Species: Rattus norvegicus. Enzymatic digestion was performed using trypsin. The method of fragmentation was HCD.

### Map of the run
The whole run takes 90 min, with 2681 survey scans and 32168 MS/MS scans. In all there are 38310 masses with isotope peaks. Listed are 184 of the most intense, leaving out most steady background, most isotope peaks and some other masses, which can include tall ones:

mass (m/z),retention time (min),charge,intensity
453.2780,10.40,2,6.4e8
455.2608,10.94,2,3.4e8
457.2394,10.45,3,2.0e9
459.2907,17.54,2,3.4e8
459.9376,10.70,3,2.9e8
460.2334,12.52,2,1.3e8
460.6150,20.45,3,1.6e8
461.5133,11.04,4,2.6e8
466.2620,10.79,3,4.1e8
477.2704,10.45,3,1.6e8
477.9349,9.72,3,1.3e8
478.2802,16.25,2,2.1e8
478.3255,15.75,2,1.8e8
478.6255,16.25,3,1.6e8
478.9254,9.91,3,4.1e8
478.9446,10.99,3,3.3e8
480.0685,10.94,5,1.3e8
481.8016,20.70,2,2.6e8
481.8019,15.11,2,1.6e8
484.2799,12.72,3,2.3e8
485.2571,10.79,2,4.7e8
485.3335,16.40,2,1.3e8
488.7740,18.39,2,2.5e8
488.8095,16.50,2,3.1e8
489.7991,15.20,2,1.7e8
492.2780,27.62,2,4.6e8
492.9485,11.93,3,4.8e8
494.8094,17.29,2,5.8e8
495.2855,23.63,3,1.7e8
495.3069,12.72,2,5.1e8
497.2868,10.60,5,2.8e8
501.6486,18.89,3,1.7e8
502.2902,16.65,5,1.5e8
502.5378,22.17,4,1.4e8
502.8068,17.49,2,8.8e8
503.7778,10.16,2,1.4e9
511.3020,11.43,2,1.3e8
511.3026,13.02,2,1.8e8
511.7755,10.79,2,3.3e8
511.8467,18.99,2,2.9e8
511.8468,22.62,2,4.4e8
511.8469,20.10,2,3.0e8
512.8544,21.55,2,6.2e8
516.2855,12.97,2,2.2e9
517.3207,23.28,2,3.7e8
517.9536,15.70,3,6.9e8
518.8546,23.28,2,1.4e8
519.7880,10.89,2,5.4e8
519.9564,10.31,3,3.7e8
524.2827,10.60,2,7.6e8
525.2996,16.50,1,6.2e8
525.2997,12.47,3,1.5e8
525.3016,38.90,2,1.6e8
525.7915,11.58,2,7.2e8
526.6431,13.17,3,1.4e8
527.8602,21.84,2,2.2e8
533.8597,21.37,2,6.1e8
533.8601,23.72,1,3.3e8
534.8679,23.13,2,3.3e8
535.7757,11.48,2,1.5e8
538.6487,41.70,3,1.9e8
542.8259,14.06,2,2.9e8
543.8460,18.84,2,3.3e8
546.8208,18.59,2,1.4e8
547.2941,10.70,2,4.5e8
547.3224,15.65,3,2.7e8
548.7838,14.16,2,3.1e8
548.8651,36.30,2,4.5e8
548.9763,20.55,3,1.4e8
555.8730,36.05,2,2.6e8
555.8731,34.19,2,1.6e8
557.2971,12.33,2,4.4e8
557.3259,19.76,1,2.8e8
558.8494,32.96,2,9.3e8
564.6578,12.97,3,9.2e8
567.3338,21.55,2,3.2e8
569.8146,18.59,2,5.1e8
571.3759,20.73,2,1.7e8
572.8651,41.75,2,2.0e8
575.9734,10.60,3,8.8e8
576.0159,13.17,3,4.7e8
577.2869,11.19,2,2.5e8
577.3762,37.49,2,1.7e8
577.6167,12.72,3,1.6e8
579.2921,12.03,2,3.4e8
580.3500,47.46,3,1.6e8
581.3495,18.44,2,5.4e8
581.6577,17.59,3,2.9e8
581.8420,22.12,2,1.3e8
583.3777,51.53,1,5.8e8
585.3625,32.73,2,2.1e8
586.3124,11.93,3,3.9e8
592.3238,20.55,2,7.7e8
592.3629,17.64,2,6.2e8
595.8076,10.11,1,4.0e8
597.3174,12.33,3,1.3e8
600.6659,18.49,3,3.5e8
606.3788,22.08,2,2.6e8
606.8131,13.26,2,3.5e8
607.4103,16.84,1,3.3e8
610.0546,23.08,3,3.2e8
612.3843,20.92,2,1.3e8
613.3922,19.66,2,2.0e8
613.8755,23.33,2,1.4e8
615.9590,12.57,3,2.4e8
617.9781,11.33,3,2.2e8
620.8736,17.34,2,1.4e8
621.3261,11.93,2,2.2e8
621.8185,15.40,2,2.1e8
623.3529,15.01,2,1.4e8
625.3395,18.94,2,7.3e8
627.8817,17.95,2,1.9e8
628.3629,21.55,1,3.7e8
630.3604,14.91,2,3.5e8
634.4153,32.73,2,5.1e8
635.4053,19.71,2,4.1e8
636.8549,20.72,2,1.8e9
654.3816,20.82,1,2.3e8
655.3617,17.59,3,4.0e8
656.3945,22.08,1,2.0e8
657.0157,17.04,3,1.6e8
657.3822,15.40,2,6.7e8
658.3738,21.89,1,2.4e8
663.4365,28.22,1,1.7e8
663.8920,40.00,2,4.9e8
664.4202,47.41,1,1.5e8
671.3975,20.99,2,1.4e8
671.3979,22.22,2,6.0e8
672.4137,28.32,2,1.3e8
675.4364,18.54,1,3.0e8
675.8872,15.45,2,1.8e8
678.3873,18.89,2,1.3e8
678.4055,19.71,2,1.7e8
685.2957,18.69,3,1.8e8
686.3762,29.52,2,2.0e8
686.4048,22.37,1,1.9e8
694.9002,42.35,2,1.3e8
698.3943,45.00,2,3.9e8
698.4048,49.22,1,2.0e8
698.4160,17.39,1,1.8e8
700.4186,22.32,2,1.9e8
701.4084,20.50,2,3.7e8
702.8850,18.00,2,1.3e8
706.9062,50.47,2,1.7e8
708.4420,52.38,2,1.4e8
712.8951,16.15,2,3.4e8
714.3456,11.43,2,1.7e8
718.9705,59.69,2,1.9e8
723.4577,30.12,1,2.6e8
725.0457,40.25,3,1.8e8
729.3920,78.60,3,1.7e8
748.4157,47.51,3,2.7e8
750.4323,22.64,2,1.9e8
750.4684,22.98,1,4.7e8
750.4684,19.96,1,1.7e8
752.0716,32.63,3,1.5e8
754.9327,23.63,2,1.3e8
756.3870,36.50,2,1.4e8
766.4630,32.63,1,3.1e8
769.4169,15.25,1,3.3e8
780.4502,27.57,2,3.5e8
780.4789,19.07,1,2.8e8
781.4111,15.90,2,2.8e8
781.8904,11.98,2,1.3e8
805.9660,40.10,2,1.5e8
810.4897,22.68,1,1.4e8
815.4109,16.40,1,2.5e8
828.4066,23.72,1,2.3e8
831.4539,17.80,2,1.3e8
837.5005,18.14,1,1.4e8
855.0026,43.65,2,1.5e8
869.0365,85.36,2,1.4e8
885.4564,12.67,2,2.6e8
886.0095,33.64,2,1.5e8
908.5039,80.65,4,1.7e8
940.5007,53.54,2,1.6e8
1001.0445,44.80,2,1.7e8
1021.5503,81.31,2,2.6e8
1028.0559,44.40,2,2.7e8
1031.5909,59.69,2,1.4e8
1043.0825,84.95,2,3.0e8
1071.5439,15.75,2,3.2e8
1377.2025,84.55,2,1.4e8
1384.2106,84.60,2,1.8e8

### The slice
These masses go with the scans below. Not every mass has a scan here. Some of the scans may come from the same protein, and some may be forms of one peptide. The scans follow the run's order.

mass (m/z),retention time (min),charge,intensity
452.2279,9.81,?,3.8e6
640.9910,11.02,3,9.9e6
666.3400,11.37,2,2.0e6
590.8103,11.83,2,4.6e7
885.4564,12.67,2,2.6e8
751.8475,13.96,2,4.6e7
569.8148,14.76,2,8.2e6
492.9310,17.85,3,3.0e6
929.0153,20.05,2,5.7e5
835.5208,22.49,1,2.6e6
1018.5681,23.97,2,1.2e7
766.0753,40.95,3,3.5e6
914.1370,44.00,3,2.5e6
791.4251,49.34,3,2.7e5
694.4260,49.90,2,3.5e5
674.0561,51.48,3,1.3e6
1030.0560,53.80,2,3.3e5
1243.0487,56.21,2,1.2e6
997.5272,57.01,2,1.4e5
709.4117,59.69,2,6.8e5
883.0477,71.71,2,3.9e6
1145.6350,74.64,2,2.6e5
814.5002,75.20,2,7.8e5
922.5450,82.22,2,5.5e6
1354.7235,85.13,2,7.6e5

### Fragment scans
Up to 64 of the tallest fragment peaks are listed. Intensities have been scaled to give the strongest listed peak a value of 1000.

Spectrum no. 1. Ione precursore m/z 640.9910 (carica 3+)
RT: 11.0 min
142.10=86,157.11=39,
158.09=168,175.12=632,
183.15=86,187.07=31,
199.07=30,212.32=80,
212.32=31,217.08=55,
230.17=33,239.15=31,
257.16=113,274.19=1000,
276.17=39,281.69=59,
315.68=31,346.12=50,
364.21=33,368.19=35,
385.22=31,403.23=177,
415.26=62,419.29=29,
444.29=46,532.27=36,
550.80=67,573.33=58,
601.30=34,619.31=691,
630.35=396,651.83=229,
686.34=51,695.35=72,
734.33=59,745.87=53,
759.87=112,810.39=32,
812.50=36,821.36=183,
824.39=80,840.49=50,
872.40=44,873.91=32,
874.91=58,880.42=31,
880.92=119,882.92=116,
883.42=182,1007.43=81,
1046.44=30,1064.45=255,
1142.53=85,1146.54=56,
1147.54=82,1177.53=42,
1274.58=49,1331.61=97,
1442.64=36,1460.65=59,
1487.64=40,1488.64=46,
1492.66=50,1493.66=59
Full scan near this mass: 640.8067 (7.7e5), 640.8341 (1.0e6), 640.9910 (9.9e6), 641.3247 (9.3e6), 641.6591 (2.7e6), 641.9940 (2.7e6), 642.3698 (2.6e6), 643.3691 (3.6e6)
Peak labels:
- 175.12: y1
- 274.19: y2
- 403.23: y3
- 532.27: y4
- 619.31: y5
- 734.33: y6
- 821.36: y7
- 1007.43: y9
- 1064.45: y10
- 1177.53: y11
- 1274.58: y12
- 1331.61: y13
- 1460.65: y14
- 550.80: b8(2+)
- 651.83: b10(2+)
- 695.35: b11(2+)
- 759.87: b12(2+)
- 824.39: b13(2+)
- 157.11: y1-18
- 158.09: y1-17
- 257.16: y2-17
- 385.22: y3-18
- 601.30: y5-18
- 1046.44: y10-18
- 1442.64: y14-18
- 573.33: b2-17
- 630.35: b3-17
- 315.68: b3-17(2+)
- 364.21: b4-17(2+)
- 840.49: b5-17
- 686.34: b11-18(2+)
- 187.07: internal-EG
- 199.07: internal-ES-18
- 217.08: internal-ES
- 346.12: internal-SEE
Best candidate: [TMTpro]-REGPIGGESDSEEVR (prob. 0.99)
From: MTCL family member 3 (Mtcl3, A0ABK0L8H3)

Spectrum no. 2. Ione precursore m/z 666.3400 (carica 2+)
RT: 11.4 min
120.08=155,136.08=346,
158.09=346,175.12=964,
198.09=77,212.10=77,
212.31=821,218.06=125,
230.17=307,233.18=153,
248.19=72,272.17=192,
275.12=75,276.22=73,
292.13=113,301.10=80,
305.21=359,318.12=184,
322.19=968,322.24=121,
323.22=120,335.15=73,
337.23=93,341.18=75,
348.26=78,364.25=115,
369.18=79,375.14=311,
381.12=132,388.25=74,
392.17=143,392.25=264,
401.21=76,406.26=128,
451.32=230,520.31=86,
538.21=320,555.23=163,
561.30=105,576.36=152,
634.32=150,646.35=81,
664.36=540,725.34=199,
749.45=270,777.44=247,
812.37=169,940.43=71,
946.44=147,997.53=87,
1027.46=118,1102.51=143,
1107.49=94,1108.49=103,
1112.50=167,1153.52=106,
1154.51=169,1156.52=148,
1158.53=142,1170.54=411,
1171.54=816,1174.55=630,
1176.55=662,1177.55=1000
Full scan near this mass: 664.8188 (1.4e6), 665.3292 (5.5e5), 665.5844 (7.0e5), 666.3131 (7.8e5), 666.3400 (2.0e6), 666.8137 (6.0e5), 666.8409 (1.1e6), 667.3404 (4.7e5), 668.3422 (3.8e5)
Peak labels:
- 175.12: y1
- 335.15: y2
- 392.17: y3
- 555.23: y4
- 725.34: y6
- 812.37: y7
- 940.43: y8
- 392.25: b1
- 520.31: b2
- 664.36: b4
- 777.44: b5
- 997.53: b7
- 158.09: y1-17
- 318.12: y2-17
- 375.14: y3-17
- 538.21: y4-17
- 646.35: b4-18
- 364.25: a1
- 749.45: a5
- 381.12: internal-YGC[Carbamidomethyl]
- 136.08: imm. Y
- 305.21: cleaved tag
Best candidate: [TMTpro]-SQSGIYGC[Carbamidomethyl]R (prob. 0.99)
From: Basal cell adhesion molecule (Bcam, Q9ESS6)

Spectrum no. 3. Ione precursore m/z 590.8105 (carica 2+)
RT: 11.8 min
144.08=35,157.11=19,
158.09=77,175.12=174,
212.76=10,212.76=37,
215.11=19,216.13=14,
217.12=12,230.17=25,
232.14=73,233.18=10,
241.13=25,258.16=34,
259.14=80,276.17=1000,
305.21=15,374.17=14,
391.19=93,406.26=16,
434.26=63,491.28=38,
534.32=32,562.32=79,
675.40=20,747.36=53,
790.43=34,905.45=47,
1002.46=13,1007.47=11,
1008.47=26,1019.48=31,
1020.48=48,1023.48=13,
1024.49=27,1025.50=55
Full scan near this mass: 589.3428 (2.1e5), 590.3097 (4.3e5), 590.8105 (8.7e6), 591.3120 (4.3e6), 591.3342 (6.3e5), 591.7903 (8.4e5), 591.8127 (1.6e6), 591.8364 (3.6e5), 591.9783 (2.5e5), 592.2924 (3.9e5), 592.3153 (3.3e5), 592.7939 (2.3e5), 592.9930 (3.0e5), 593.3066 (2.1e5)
Peak labels:
- 175.12: y1
- 276.17: y2
- 391.19: y3
- 747.36: y7
- 434.26: b1
- 491.28: b2
- 562.32: b3
- 675.40: b4
- 790.43: b5
- 905.45: b6
- 157.11: y1-18
- 158.09: y1-17
- 258.16: y2-18
- 259.14: y2-17
- 374.17: y3-17
- 406.26: a1
- 534.32: a3
- 305.21: cleaved tag
Best candidate: [TMTpro]-EGALDDTR (prob. 0.99)
From: Clusterin (Clu, P05371)

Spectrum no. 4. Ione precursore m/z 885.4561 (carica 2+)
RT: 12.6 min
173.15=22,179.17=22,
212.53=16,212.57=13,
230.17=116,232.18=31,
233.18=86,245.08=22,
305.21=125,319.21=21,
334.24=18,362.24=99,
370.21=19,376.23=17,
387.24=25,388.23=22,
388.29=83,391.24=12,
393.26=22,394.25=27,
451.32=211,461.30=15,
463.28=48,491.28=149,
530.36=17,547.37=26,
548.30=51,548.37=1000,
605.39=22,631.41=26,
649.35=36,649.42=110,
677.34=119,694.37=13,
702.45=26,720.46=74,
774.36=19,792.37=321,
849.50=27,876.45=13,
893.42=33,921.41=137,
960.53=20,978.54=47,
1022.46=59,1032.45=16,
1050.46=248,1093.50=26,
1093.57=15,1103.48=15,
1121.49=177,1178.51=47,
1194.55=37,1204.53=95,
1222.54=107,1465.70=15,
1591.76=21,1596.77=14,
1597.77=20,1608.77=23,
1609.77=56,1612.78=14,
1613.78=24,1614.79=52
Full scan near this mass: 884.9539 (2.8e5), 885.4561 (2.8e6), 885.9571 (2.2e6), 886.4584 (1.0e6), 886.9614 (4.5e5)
Peak labels:
- 451.32: y1
- 548.37: y2
- 649.42: y3
- 720.46: y4
- 849.50: y5
- 978.54: y6
- 1093.57: y7
- 362.24: b1
- 491.28: b2
- 548.30: b3
- 677.34: b4
- 792.37: b5
- 921.41: b6
- 1050.46: b7
- 1121.49: b8
- 1222.54: b9
- 530.36: y2-18
- 631.41: y3-18
- 702.45: y4-18
- 960.53: y6-18
- 774.36: b5-18
- 1032.45: b7-18
- 1103.48: b8-18
- 1204.53: b9-18
- 334.24: a1
- 463.28: a2
- 649.35: a4
- 893.42: a6
- 1022.46: a7
- 1093.50: a8
- 1194.55: a9
- 876.45: parent-18(2+)
- 245.08: internal-ED
- 305.21: cleaved tag
Best candidate: [TMTpro]-GEGEDEEATPK[TMTpro] (prob. 0.99)
From: Reticulon (Rtn1, M0R608)

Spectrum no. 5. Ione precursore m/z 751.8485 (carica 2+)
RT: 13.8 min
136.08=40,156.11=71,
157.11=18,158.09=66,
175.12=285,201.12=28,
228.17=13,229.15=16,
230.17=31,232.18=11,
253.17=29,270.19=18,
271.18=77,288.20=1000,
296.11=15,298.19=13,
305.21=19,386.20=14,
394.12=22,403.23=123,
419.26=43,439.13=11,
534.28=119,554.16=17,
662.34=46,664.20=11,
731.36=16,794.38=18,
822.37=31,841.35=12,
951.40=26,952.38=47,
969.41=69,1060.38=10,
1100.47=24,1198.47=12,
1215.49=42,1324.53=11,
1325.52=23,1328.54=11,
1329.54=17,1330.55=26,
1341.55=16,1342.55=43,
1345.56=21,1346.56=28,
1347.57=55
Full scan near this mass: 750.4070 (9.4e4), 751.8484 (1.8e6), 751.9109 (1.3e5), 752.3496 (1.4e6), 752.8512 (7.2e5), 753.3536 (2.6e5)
Peak labels:
- 175.12: y1
- 288.20: y2
- 403.23: y3
- 841.35: y6
- 969.41: y7
- 419.26: b1
- 534.28: b2
- 662.34: b3
- 822.37: b4
- 1100.47: b6
- 1215.49: b7
- 157.11: y1-18
- 158.09: y1-17
- 270.19: y2-18
- 271.18: y2-17
- 386.20: y3-17
- 951.40: y7-18
- 952.38: y7-17
- 1198.47: b7-17
- 794.38: a4
- 394.12: internal-YDD
- 439.13: internal-C[Carbamidomethyl]YD
- 554.16: internal-C[Carbamidomethyl]YDD
- 136.08: imm. Y
- 305.21: cleaved tag
Best candidate: [TMTpro]-NDQC[Carbamidomethyl]YDDIR (prob. 0.99)
From: Coronin (Coro1c, A6J220)

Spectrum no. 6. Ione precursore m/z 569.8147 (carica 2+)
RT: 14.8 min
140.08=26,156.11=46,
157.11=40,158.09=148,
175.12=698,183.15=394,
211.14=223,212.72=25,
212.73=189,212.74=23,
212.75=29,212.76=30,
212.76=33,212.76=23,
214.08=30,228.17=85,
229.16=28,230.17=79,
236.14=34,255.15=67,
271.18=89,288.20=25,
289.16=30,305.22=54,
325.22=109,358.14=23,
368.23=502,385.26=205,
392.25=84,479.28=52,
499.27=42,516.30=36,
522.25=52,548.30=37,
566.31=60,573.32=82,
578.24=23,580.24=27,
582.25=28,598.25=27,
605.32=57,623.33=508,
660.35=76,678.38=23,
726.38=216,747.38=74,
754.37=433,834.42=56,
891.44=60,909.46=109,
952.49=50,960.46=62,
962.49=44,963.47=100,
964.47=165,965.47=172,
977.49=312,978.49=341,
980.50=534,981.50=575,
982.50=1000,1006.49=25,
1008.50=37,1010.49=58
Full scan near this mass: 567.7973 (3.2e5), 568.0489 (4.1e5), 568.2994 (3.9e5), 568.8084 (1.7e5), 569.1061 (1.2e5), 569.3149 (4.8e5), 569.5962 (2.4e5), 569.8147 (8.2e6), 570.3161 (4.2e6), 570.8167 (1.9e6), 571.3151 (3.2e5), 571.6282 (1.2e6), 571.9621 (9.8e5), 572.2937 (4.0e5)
Peak labels:
- 175.12: y1
- 288.20: y2
- 385.26: y3
- 516.30: y4
- 573.32: y5
- 660.35: y6
- 747.38: y7
- 392.25: b1
- 479.28: b2
- 566.31: b3
- 623.33: b4
- 754.37: b5
- 157.11: y1-18
- 158.09: y1-17
- 271.18: y2-17
- 368.23: y3-17
- 499.27: y4-17
- 548.30: b3-18
- 605.32: b4-18
- 726.38: a5
- 305.22: cleaved tag
Best candidate: [TMTpro]-SSSGMPIR (prob. 0.99)
From: Beta-adducin (Add2, Q05764)

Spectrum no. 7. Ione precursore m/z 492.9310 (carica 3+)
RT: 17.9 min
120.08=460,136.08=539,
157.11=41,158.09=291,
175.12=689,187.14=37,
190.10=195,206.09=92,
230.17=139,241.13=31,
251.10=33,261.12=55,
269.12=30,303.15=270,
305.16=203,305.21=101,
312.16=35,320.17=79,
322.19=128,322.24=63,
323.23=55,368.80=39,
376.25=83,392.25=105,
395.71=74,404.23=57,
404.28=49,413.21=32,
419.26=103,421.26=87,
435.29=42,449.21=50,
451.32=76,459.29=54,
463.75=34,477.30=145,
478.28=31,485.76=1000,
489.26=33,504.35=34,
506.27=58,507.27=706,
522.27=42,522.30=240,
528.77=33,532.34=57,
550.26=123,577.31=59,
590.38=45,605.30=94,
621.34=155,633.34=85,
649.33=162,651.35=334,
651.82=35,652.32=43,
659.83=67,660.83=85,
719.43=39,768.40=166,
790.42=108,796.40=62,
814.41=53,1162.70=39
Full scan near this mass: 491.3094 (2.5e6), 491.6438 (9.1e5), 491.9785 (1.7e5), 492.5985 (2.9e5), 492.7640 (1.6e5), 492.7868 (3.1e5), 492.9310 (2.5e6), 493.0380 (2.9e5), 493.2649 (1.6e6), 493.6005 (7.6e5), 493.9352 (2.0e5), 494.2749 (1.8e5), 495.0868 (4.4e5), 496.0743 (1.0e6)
Peak labels:
- 175.12: y1
- 322.19: y2
- 421.26: y3
- 522.30: y4
- 651.35: y5
- 404.23: y6(2+)
- 485.76: y7(2+)
- 392.25: b1
- 507.27: b2
- 528.77: b6(2+)
- 157.11: y1-18
- 158.09: y1-17
- 305.16: y2-17
- 633.34: y5-18
- 790.42: y6-17
- 395.71: y6-17(2+)
- 489.26: b2-18
- 320.17: internal-YR
- 449.21: internal-YRE
- 550.26: internal-YRET
- 120.08: imm. F
- 136.08: imm. Y
- 305.21: cleaved tag
Best candidate: [TMTpro]-SDYRETVFR (prob. 0.99)
From: Acidic leucine-rich nuclear phosphoprotein 32 family member B (Anp32b, Q9EST6)

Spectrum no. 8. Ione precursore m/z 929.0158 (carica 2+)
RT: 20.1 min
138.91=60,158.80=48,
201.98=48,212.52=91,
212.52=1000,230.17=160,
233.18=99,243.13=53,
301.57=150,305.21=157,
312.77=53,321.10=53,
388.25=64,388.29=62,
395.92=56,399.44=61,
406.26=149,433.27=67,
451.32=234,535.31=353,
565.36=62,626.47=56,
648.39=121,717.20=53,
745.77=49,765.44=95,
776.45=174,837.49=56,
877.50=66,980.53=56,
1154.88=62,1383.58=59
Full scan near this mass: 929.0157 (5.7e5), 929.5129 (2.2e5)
Peak labels:
- 451.32: y1
- 565.36: y2
- 765.44: y4
- 980.53: y6
- 406.26: b1
- 535.31: b2
- 648.39: b3
- 776.45: b4
- 877.50: b5
- 305.21: cleaved tag
Best candidate: [TMTpro]-TELQTTNAENK[TMTpro] (prob. 0.99)
From: Solute carrier family 4 member 1 adaptor protein (Slc4a1ap, A0A8I6A1K0)

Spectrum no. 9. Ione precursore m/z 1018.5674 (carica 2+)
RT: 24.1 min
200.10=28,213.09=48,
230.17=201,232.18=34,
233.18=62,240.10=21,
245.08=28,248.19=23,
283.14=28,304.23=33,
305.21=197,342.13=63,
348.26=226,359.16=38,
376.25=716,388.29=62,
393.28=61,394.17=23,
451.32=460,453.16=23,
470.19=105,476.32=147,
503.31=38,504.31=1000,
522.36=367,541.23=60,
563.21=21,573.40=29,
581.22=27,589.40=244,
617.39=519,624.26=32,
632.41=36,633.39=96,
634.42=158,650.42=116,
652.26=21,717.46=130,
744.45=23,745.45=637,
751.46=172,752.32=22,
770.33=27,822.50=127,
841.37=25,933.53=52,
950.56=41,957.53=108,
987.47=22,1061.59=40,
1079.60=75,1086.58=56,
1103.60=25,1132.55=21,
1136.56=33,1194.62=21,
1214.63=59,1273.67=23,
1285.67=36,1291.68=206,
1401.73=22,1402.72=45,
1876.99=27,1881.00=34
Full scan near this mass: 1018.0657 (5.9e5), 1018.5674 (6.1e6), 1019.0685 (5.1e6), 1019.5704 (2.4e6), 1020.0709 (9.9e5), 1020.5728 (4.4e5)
Peak labels:
- 451.32: y1
- 522.36: y2
- 650.42: y3
- 751.46: y4
- 822.50: y5
- 950.56: y6
- 1079.60: y7
- 1194.62: y8
- 1291.68: y9
- 376.25: b1
- 504.31: b2
- 617.39: b3
- 745.45: b4
- 957.53: b6
- 1086.58: b7
- 1214.63: b8
- 1285.67: b9
- 632.41: y3-18
- 633.39: y3-17
- 933.53: y6-17
- 1061.59: y7-18
- 1273.67: y9-18
- 1401.73: y10-18
- 1402.72: y10-17
- 348.26: a1
- 476.32: a2
- 589.40: a3
- 717.46: a4
- 200.10: internal-QA
- 213.09: internal-PD
- 245.08: internal-DE
- 342.13: internal-PDE
- 470.19: internal-QPDE
- 541.23: internal-PDEQA
- 305.21: cleaved tag
Best candidate: [TMTpro]-AQIQPDEQATQAK[TMTpro] (prob. 0.99)
From: A-kinase anchor protein 5 (Akap5, P24587)

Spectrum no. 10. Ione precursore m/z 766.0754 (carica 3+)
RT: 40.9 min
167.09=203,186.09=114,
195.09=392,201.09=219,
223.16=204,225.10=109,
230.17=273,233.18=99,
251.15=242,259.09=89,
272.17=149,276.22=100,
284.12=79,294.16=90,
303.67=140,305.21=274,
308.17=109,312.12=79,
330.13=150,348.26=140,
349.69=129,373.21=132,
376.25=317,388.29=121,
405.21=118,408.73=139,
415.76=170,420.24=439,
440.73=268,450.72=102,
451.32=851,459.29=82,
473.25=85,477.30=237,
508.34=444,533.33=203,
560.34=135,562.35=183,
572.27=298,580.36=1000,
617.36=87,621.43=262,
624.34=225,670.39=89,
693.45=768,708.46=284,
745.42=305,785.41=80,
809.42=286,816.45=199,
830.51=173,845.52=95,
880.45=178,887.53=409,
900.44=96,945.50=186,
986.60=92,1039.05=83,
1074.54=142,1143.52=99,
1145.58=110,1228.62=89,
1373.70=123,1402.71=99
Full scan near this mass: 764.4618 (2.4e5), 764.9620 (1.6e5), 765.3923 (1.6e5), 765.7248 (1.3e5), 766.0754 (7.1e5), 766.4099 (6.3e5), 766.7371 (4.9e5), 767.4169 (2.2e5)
Peak labels:
- 451.32: y1
- 580.36: y2
- 693.45: y3
- 830.51: y4
- 415.76: y4(2+)
- 887.53: y5
- 986.60: y6
- 376.25: b1
- 477.30: b2
- 624.34: b3
- 809.42: b5
- 880.45: b6
- 562.35: y2-18
- 459.29: b2-18
- 560.34: b3-64
- 617.36: b4-64
- 745.42: b5-64
- 816.45: b6-64
- 945.50: b7-64
- 1074.54: b8-64
- 1145.58: b9-64
- 1402.71: b12-64
- 348.26: a1
- 294.16: internal-VGH
- 308.17: internal-GHI
- 312.12: internal-AEE-18
- 330.13: internal-AEE
- 305.21: cleaved tag
Best candidate: [TMTpro]-ATM[Oxidation]GQAEEATVGHIEK[TMTpro] (prob. 0.99)
From: A-kinase anchor protein 5 (Akap5, P24587)

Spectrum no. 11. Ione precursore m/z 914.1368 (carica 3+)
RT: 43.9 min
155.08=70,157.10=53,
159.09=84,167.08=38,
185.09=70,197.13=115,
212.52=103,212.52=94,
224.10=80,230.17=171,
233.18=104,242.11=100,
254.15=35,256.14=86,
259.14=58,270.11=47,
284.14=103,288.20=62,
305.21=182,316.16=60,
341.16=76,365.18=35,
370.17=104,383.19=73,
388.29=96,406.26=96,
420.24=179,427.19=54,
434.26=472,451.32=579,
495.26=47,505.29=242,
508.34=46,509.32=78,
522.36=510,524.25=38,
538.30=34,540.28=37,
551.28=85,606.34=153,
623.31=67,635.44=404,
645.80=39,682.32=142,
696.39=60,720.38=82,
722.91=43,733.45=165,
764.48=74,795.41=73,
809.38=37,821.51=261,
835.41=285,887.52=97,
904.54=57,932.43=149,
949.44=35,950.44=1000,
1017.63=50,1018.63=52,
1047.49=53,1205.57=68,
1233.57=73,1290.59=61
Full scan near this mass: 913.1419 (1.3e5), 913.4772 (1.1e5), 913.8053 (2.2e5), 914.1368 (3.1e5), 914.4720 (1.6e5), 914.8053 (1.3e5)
Peak labels:
- 451.32: y1
- 522.36: y2
- 635.44: y3
- 764.48: y4
- 821.51: y5
- 434.26: b1
- 505.29: b2
- 606.34: b3
- 720.38: b4
- 835.41: b5
- 950.44: b6
- 1047.49: b7
- 1233.57: b8
- 1290.59: b9
- 904.54: y6-64
- 1017.63: y7-64
- 932.43: b6-18
- 406.26: a1
- 1205.57: a8
- 155.08: internal-GP
- 157.10: internal-PS-28
- 167.08: internal-PS-18
- 185.09: internal-PS
- 224.10: internal-GPS-18
- 242.11: internal-GPS
- 256.14: internal-PW-28
- 284.14: internal-PW
- 341.16: internal-PWG
- 370.17: internal-PSGQ
- 159.09: imm. W
- 305.21: cleaved tag
- 1018.63: y7-64 13C
Best candidate: [TMTpro]-EATNDDPWGPSGQLM[Oxidation]GEIAK[TMTpro] (prob. 0.90)
From: Clathrin interactor 1 (Clint1, A0A0G2JW94)

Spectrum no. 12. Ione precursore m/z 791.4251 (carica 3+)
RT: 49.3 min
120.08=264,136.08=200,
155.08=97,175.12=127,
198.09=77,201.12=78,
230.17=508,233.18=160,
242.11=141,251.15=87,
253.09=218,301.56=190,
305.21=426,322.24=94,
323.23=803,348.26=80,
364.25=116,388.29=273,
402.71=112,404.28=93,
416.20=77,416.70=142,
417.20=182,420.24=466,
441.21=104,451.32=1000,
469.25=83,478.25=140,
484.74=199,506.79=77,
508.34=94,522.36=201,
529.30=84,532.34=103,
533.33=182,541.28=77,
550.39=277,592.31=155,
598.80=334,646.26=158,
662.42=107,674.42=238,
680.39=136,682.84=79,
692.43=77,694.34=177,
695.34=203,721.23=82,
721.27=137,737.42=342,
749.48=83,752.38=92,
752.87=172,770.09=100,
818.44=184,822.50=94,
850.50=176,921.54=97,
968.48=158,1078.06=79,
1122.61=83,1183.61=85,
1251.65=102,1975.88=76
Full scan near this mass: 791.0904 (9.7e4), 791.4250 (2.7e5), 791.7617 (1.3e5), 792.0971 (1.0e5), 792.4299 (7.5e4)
Peak labels:
- 451.32: y1
- 522.36: y2
- 682.84: y9(2+)
- 420.24: b1
- 533.33: b2
- 680.39: b3
- 737.42: b4
- 850.50: b5
- 921.54: b6
- 1122.61: b8
- 1251.65: b9
- 752.38: b11(2+)
- 692.43: y4-64
- 752.87: y11-18(2+)
- 822.50: a5
- 770.09: parent-64(3+)
- 120.08: imm. F
- 305.21: cleaved tag
Best candidate: [TMTpro]-DLFGLASNEHDLSM[Oxidation]AK[TMTpro] (prob. 0.90)
From: DCC-interacting protein 13-beta (Appl2, B4F779)

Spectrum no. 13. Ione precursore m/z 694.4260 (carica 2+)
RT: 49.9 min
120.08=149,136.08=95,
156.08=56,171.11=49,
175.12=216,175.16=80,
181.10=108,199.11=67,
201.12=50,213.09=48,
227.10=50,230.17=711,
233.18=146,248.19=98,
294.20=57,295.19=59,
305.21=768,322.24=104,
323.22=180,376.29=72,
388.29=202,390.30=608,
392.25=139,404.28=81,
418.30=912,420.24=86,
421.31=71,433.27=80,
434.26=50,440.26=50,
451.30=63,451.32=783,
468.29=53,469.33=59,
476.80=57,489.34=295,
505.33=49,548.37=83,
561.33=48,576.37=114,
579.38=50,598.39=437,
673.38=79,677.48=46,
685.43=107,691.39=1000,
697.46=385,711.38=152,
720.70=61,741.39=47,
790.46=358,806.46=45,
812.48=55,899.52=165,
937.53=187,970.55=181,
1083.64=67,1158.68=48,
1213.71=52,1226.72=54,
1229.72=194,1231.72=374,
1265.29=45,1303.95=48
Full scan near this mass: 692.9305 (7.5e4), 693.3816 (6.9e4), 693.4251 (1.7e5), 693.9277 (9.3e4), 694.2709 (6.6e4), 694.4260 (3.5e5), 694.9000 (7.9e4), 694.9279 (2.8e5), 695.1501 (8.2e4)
Peak labels:
- 451.32: y1
- 598.39: y2
- 697.46: y3
- 812.48: y4
- 899.52: y5
- 970.55: y6
- 418.30: b1
- 489.34: b2
- 576.37: b3
- 691.39: b4
- 790.46: b5
- 937.53: b6
- 673.38: b4-18
- 390.30: a1
- 548.37: a3
- 685.43: parent-18(2+)
- 120.08: imm. F
- 305.21: cleaved tag
Best candidate: [TMTpro]-IASDVFK[TMTpro] (prob. 0.99)
From: Arachidonate--CoA ligase (Slc27a4, A6JTS4)

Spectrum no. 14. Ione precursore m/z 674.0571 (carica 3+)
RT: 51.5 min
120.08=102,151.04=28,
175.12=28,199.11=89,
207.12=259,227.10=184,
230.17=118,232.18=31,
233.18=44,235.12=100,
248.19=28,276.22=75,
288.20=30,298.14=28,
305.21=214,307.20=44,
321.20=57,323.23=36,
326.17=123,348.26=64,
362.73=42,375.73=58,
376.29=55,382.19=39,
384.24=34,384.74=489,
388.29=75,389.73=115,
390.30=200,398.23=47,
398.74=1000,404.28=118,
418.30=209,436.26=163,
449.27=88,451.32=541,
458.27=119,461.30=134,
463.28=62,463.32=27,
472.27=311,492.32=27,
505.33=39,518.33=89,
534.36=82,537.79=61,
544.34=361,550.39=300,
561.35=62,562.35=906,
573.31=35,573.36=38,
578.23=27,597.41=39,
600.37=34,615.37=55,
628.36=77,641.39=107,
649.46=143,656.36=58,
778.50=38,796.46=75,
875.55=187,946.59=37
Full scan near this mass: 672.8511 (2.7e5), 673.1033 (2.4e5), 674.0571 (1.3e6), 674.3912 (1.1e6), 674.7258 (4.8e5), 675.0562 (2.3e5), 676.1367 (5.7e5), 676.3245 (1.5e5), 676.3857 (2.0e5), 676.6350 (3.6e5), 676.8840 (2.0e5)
Peak labels:
- 451.32: y1
- 550.39: y2
- 649.46: y3
- 778.50: y4
- 875.55: y5
- 946.59: y6
- 404.28: b1
- 461.30: b2
- 562.35: b3
- 796.46: b5
- 398.74: b5(2+)
- 472.27: b6(2+)
- 537.79: b7(2+)
- 573.31: b8(2+)
- 544.34: b3-18
- 641.39: b4-18
- 389.73: b5-18(2+)
- 376.29: a1
- 534.36: a3
- 199.11: internal-TP
- 207.12: internal-PH-28
- 227.10: internal-PE
- 235.12: internal-PH
- 298.14: internal-APE
- 326.17: internal-PEV
- 382.19: internal-PHF
- 120.08: imm. F
- 305.21: cleaved tag
Best candidate: [TMTpro]-VGTPHFMAPEVVK[TMTpro] (prob. 0.99)
From: Peripheral plasma membrane protein CASK (Cask, Q62915)

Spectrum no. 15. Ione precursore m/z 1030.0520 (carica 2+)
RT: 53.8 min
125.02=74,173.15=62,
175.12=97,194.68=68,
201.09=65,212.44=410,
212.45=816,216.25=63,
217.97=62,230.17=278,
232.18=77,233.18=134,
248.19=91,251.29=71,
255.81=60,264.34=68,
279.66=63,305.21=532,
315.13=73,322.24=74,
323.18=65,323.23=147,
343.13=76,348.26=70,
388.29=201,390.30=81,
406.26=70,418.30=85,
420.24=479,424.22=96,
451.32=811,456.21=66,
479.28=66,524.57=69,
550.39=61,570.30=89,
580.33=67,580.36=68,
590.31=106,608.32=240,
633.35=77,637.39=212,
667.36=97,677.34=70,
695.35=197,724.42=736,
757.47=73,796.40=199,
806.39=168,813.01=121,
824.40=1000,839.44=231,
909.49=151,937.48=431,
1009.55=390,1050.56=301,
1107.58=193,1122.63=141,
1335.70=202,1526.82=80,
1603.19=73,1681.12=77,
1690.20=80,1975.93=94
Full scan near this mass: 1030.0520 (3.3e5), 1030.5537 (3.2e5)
Peak labels:
- 451.32: y1
- 580.36: y2
- 637.39: y3
- 724.42: y4
- 839.44: y5
- 1009.55: y7
- 1122.63: y8
- 420.24: b1
- 608.32: b3
- 695.35: b4
- 824.40: b5
- 937.48: b6
- 1050.56: b7
- 1107.58: b8
- 1335.70: b10
- 590.31: b3-18
- 677.34: b4-18
- 806.39: b5-18
- 479.28: a2
- 580.33: a3
- 667.36: a4
- 796.40: a5
- 909.49: a6
- 305.21: cleaved tag
Best candidate: [TMTpro]-DSTSELLGLDSGEK[TMTpro] (prob. 0.90)
From: Ribosomal protein S6 kinase delta-1 (Rps6kc1, A0A0G2KB60)

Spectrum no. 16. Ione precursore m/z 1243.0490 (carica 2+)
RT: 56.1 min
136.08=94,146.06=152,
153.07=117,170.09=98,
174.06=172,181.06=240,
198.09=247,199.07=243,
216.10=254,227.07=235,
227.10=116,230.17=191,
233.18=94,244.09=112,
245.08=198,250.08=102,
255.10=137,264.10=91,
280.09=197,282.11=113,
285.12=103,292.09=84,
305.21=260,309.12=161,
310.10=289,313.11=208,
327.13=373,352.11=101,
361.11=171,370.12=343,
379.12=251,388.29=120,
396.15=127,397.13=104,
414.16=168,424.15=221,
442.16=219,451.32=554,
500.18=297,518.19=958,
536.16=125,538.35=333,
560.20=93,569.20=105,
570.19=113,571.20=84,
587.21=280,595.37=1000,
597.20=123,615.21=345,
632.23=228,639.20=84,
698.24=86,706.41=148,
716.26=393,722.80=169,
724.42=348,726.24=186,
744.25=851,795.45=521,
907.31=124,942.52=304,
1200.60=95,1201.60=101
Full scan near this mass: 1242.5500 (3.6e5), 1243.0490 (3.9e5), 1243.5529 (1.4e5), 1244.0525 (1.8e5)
Peak labels:
- 451.32: y1
- 538.35: y2
- 595.37: y3
- 724.42: y4
- 795.45: y5
- 942.52: y6
- 1200.60: y8
- 174.06: b1
- 706.41: y4-18
- 615.21: b5-64
- 744.25: b6-64
- 907.31: b7-64
- 146.06: a1
- 136.08: imm. Y
- 305.21: cleaved tag
- 1201.60: y8 13C
Best candidate: [Acetyl]-MEDM[Oxidation]NEYSNIEEFAEGSK[TMTpro] (prob. 0.85) / [Acetyl]-M[Oxidation]EDMNEYSNIEEFAEGSK[TMTpro] (prob. 0.05)
The fragments leave the site open.
From: Heterogeneous nuclear ribonucleoprotein D-like, isoform CRA_a (Hnrpdl, A6K616)

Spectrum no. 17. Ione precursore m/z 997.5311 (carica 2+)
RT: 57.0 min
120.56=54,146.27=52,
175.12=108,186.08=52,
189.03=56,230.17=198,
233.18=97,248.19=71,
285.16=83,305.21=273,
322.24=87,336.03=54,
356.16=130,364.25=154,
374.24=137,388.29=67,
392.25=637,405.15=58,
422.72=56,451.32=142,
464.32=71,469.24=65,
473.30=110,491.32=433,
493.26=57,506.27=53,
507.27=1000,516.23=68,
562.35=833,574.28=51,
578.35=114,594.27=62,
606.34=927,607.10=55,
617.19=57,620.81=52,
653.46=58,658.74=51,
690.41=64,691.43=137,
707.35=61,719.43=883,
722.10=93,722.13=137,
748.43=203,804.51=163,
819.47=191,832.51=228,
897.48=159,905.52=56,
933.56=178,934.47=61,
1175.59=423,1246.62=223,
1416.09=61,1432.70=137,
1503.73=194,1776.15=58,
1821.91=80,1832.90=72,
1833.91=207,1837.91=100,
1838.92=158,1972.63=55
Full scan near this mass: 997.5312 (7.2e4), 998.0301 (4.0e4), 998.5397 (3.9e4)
Peak labels:
- 175.12: y1
- 594.27: y5
- 707.35: y6
- 934.47: y8
- 1175.59: y11
- 1246.62: y12
- 1432.70: y13
- 1503.73: y14
- 392.25: b1
- 491.32: b2
- 562.35: b3
- 748.43: b4
- 819.47: b5
- 405.15: y3-17
- 473.30: b2-18
- 364.25: a1
- 285.16: internal-GNL
- 356.16: internal-PSGN
- 469.24: internal-PSGNL
- 305.21: cleaved tag
Best candidate: [TMTpro]-SVAWAPSGNLLATC[Carbamidomethyl]SR (prob. 0.99)
From: Probable cytosolic iron-sulfur protein assembly protein CIAO1 (Ciao1, Q5M7T1)

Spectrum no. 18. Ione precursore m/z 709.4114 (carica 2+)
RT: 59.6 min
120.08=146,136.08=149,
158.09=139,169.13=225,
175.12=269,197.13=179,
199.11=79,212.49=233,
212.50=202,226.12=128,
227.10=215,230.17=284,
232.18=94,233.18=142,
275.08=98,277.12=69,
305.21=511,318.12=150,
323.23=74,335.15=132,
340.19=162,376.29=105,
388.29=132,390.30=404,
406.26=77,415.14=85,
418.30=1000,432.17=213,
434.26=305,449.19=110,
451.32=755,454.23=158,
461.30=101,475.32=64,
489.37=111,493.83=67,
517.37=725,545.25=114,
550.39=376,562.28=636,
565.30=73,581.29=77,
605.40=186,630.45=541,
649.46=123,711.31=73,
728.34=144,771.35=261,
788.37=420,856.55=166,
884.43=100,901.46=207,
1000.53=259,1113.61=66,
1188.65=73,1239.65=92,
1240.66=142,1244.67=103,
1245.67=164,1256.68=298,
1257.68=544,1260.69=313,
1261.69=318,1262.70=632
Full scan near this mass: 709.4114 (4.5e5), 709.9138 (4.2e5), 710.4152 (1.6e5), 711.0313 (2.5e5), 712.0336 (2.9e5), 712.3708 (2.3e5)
Peak labels:
- 175.12: y1
- 335.15: y2
- 449.19: y3
- 562.28: y4
- 788.37: y6
- 901.46: y7
- 1000.53: y8
- 418.30: b1
- 517.37: b2
- 630.45: b3
- 856.55: b5
- 158.09: y1-17
- 318.12: y2-17
- 432.17: y3-17
- 545.25: y4-17
- 771.35: y6-17
- 884.43: y7-17
- 390.30: a1
- 489.37: a2
- 199.11: internal-PE-28
- 227.10: internal-PE
- 275.08: internal-NC[Carbamidomethyl]
- 340.19: internal-LPE
- 454.23: internal-PELN
- 305.21: cleaved tag
Best candidate: [TMTpro]-LVLPELNC[Carbamidomethyl]R (prob. 0.99)
From: Coiled-coil domain-containing protein 22 (Ccdc22, P86182)

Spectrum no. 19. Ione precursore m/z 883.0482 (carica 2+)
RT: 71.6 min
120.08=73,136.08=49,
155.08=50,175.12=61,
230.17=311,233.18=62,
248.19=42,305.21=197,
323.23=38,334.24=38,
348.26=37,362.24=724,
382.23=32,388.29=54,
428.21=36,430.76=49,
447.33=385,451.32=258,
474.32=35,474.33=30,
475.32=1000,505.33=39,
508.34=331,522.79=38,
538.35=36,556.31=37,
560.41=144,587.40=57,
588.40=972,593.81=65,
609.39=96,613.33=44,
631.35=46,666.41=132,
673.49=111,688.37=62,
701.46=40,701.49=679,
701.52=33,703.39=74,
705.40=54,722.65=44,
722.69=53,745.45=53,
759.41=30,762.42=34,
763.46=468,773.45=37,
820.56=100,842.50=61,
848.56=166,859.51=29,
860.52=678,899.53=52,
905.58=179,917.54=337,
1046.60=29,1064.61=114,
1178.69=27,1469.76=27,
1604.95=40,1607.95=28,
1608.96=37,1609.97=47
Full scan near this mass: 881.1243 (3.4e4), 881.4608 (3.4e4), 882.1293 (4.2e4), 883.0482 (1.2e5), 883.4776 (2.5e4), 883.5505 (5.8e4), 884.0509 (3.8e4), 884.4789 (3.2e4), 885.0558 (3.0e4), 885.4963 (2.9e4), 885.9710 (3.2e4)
Peak labels:
- 451.32: y1
- 508.34: y2
- 609.39: y3
- 666.41: y4
- 763.46: y5
- 860.52: y6
- 430.76: y6(2+)
- 917.54: y7
- 1064.61: y8
- 362.24: b1
- 475.32: b2
- 588.40: b3
- 701.49: b4
- 848.56: b5
- 905.58: b6
- 745.45: y5-18
- 842.50: y6-18
- 899.53: y7-18
- 1046.60: y8-18
- 334.24: a1
- 447.33: a2
- 560.41: a3
- 673.49: a4
- 820.56: a5
- 155.08: internal-GP
- 120.08: imm. F
- 305.21: cleaved tag
Best candidate: [TMTpro]-GILLFGPPGTGK[TMTpro] (prob. 0.99)
From: Vacuolar protein sorting 4 homolog B (Vps4b, A0ABK0L781) (or a close relative)

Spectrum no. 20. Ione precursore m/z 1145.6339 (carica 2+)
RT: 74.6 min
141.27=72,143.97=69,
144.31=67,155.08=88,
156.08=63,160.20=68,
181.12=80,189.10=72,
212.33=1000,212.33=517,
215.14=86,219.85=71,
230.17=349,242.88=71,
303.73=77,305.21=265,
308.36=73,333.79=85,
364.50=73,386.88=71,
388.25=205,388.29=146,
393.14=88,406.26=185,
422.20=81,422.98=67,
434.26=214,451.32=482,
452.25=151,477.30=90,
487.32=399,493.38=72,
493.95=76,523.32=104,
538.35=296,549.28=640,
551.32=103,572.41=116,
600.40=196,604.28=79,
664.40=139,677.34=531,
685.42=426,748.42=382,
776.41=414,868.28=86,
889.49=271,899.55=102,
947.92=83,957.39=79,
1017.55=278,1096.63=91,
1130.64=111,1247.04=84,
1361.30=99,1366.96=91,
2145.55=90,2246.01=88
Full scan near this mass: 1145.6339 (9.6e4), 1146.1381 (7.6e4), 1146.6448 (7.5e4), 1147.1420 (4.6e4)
Peak labels:
- 451.32: y1
- 538.35: y2
- 685.42: y3
- 899.55: y5
- 434.26: b1
- 549.28: b2
- 677.34: b3
- 776.41: b4
- 889.49: b5
- 1017.55: b6
- 1130.64: b7
- 1096.63: y7-64
- 406.26: a1
- 748.42: a4
- 305.21: cleaved tag
Best candidate: [TMTpro]-EDQVIQLM[Oxidation]NTIFSK[TMTpro] (prob. 0.99)
From: Dolichyl-diphosphooligosaccharide--protein glycosyltransferase subunit 2 (Rpn2, P25235)

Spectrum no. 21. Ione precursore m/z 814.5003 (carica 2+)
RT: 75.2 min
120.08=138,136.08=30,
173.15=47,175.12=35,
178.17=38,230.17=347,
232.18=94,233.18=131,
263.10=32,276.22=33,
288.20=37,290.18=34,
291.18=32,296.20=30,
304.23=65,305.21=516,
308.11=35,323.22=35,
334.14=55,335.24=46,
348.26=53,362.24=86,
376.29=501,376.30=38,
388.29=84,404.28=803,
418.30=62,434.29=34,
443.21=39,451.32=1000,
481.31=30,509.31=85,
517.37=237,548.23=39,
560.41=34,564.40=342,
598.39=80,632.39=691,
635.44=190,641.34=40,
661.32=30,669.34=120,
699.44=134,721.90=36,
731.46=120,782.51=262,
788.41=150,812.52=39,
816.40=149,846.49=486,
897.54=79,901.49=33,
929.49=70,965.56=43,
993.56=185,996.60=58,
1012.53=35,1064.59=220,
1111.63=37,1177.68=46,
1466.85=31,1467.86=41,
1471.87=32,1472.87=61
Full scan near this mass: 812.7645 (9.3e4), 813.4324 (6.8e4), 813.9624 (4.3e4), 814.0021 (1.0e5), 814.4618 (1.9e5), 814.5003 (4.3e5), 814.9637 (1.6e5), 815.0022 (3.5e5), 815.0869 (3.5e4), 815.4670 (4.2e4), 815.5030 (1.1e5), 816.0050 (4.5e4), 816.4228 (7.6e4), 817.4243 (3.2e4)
Peak labels:
- 451.32: y1
- 564.40: y2
- 635.44: y3
- 782.51: y4
- 897.54: y5
- 996.60: y6
- 1111.63: y7
- 404.28: b1
- 517.37: b2
- 632.39: b3
- 731.46: b4
- 846.49: b5
- 993.56: b6
- 1064.59: b7
- 1177.68: b8
- 434.29: y1-17
- 376.29: a1
- 965.56: a6
- 263.10: internal-DF
- 334.14: internal-DFA
- 443.21: internal-LDVD
- 120.08: imm. F
- 305.21: cleaved tag
Best candidate: [TMTpro]-VLDVDFAIK[TMTpro] (prob. 0.99)
From: Protein ABHD1 (Abhd1, Q5RK23)
Likely interfering peptide: [TMTpro]-GFC[Carbamidomethyl]FITFK[TMTpro]/2 at m/z 814.46, with b2 509.31, y2 598.39, b3 669.34, y3 699.44, y4 812.52, b4 816.40, b5 929.49

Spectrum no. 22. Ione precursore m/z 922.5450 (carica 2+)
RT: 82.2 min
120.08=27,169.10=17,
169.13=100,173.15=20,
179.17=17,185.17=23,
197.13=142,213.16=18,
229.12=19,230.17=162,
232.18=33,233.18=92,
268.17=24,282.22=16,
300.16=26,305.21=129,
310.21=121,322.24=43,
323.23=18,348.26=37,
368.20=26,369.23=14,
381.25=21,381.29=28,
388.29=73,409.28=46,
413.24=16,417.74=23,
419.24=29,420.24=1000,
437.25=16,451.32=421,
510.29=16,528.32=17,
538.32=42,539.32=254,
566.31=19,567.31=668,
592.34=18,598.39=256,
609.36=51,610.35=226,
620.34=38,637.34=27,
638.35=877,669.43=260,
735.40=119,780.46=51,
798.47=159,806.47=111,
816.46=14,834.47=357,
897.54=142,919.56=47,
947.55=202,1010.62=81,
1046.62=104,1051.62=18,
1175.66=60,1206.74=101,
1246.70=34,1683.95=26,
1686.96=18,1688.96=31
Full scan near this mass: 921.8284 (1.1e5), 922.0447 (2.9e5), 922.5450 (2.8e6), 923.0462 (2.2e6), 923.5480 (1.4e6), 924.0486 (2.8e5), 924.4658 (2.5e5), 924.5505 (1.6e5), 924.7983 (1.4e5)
Peak labels:
- 451.32: y1
- 598.39: y2
- 669.43: y3
- 798.47: y4
- 897.54: y5
- 1010.62: y6
- 1206.74: y8
- 420.24: b1
- 567.31: b2
- 638.35: b3
- 735.40: b4
- 834.47: b5
- 947.55: b6
- 1046.62: b7
- 1175.66: b8
- 1246.70: b9
- 780.46: y4-18
- 620.34: b3-18
- 816.46: b5-18
- 539.32: a2
- 610.35: a3
- 806.47: a5
- 919.56: a6
- 169.10: internal-AP
- 169.13: internal-PV-28
- 185.17: internal-VI-28
- 197.13: internal-PV
- 213.16: internal-VI
- 229.12: internal-VE
- 268.17: internal-APV
- 300.16: internal-VEA
- 310.21: internal-PVI
- 381.25: internal-APVI
- 409.28: internal-PVIV
- 413.24: internal-IVEA
- 538.32: internal-PVIVE
- 609.36: internal-PVIVEA
- 120.08: imm. F
- 305.21: cleaved tag
Best candidate: [TMTpro]-DFAPVIVEAFK[TMTpro] (prob. 0.99)
From: Regulation of nuclear pre-mRNA domain-containing protein 1A (RGD1307374_predicted, A6J2K6)

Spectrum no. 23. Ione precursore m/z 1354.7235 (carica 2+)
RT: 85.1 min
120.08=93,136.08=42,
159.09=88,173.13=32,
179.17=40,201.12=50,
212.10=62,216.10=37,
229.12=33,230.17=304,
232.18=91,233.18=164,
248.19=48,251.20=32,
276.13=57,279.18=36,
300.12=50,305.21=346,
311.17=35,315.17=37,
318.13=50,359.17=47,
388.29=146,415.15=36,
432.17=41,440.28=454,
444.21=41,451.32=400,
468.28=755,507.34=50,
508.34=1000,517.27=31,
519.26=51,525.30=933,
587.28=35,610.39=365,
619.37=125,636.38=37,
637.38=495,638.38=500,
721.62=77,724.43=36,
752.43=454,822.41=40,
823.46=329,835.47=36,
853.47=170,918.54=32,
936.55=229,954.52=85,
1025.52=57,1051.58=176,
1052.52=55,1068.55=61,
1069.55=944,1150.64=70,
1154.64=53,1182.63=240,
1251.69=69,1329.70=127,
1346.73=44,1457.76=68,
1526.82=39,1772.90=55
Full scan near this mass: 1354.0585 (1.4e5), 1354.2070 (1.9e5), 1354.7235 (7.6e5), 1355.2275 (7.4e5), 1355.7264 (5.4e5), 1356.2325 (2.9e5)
Peak labels:
- 451.32: y1
- 508.34: y2
- 637.38: y3
- 823.46: y4
- 936.55: y5
- 1051.58: y6
- 1150.64: y7
- 1251.69: y8
- 1526.82: y10
- 468.28: b1
- 525.30: b2
- 638.38: b3
- 752.43: b4
- 853.47: b5
- 954.52: b6
- 1069.55: b7
- 1182.63: b8
- 1329.70: b9
- 1457.76: b10
- 1772.90: b13
- 619.37: y3-18
- 918.54: y5-18
- 835.47: b5-18
- 1052.52: b7-17
- 440.28: a1
- 610.39: a3
- 724.43: a4
- 1154.64: a8
- 173.13: internal-TV-28
- 201.12: internal-TV
- 216.10: internal-NT
- 229.12: internal-DI
- 276.13: internal-FQ
- 300.12: internal-TTD-18
- 318.13: internal-TTD
- 432.17: internal-NTTD
- 444.21: internal-QTVD
- 120.08: imm. F
- 136.08: imm. Y
- 159.09: imm. W
- 305.21: cleaved tag
Best candidate: [TMTpro]-YGINTTDIFQTVDLWEGK[TMTpro] (prob. 0.99)
From: Transgelin-2 (Tagln2, Q5XFX0)

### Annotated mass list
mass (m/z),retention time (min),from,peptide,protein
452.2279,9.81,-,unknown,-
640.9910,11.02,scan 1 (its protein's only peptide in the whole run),[TMTpro]-REGPIGGESDSEEVR,Mtcl3 (rests on one peptide)
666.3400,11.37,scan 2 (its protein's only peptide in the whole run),[TMTpro]-SQSGIYGC[Carbamidomethyl]R,Bcam (rests on one peptide)
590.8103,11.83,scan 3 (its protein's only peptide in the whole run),[TMTpro]-EGALDDTR,Clu (rests on one peptide)
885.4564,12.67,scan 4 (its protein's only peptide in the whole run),[TMTpro]-GEGEDEEATPK[TMTpro],Rtn1 (rests on one peptide)
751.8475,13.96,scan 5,[TMTpro]-NDQC[Carbamidomethyl]YDDIR,Coro1c
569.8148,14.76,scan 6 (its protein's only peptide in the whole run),[TMTpro]-SSSGMPIR,Add2 (rests on one peptide)
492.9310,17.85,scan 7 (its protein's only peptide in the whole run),[TMTpro]-SDYRETVFR,Anp32b (rests on one peptide)
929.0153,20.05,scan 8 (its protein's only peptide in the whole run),[TMTpro]-TELQTTNAENK[TMTpro],Slc4a1ap (rests on one peptide)
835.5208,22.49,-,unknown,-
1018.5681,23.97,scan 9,[TMTpro]-AQIQPDEQATQAK[TMTpro],Akap5
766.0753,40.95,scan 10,[TMTpro]-ATM[Oxidation]GQAEEATVGHIEK[TMTpro],Akap5
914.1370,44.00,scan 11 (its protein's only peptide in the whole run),[TMTpro]-EATNDDPWGPSGQLM[Oxidation]GEIAK[TMTpro],Clint1 (rests on one peptide)
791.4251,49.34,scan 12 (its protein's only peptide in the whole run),[TMTpro]-DLFGLASNEHDLSM[Oxidation]AK[TMTpro],Appl2 (rests on one peptide)
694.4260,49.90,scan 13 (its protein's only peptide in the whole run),[TMTpro]-IASDVFK[TMTpro],Slc27a4 (rests on one peptide)
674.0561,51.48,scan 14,[TMTpro]-VGTPHFMAPEVVK[TMTpro],Cask
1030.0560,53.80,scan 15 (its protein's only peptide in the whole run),[TMTpro]-DSTSELLGLDSGEK[TMTpro],Rps6kc1 (rests on one peptide)
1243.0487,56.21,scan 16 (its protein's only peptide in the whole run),[Acetyl]-MEDM[Oxidation]NEYSNIEEFAEGSK[TMTpro] (site uncertain),Hnrpdl (rests on one peptide)
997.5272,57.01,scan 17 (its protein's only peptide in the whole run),[TMTpro]-SVAWAPSGNLLATC[Carbamidomethyl]SR,Ciao1 (rests on one peptide)
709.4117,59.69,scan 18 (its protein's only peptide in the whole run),[TMTpro]-LVLPELNC[Carbamidomethyl]R,Ccdc22 (rests on one peptide)
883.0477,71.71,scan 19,[TMTpro]-GILLFGPPGTGK[TMTpro],Vps4b (or a close relative)
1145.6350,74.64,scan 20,[TMTpro]-EDQVIQLM[Oxidation]NTIFSK[TMTpro],Rpn2
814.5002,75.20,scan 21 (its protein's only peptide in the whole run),[TMTpro]-VLDVDFAIK[TMTpro],Abhd1 (rests on one peptide)
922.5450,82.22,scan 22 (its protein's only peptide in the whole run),[TMTpro]-DFAPVIVEAFK[TMTpro],Regulation of nuclear pre-mRNA domain-containing protein 1A (A6J2K6) (rests on one peptide)
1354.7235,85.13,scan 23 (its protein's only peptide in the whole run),[TMTpro]-YGINTTDIFQTVDLWEGK[TMTpro],Tagln2 (rests on one peptide)

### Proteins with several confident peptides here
- Scans 9 and 10: 2 peptides of A-kinase anchor protein 5 (Akap5, P24587). These scans cover residues 158-170 and 412-427 of its 714 residues.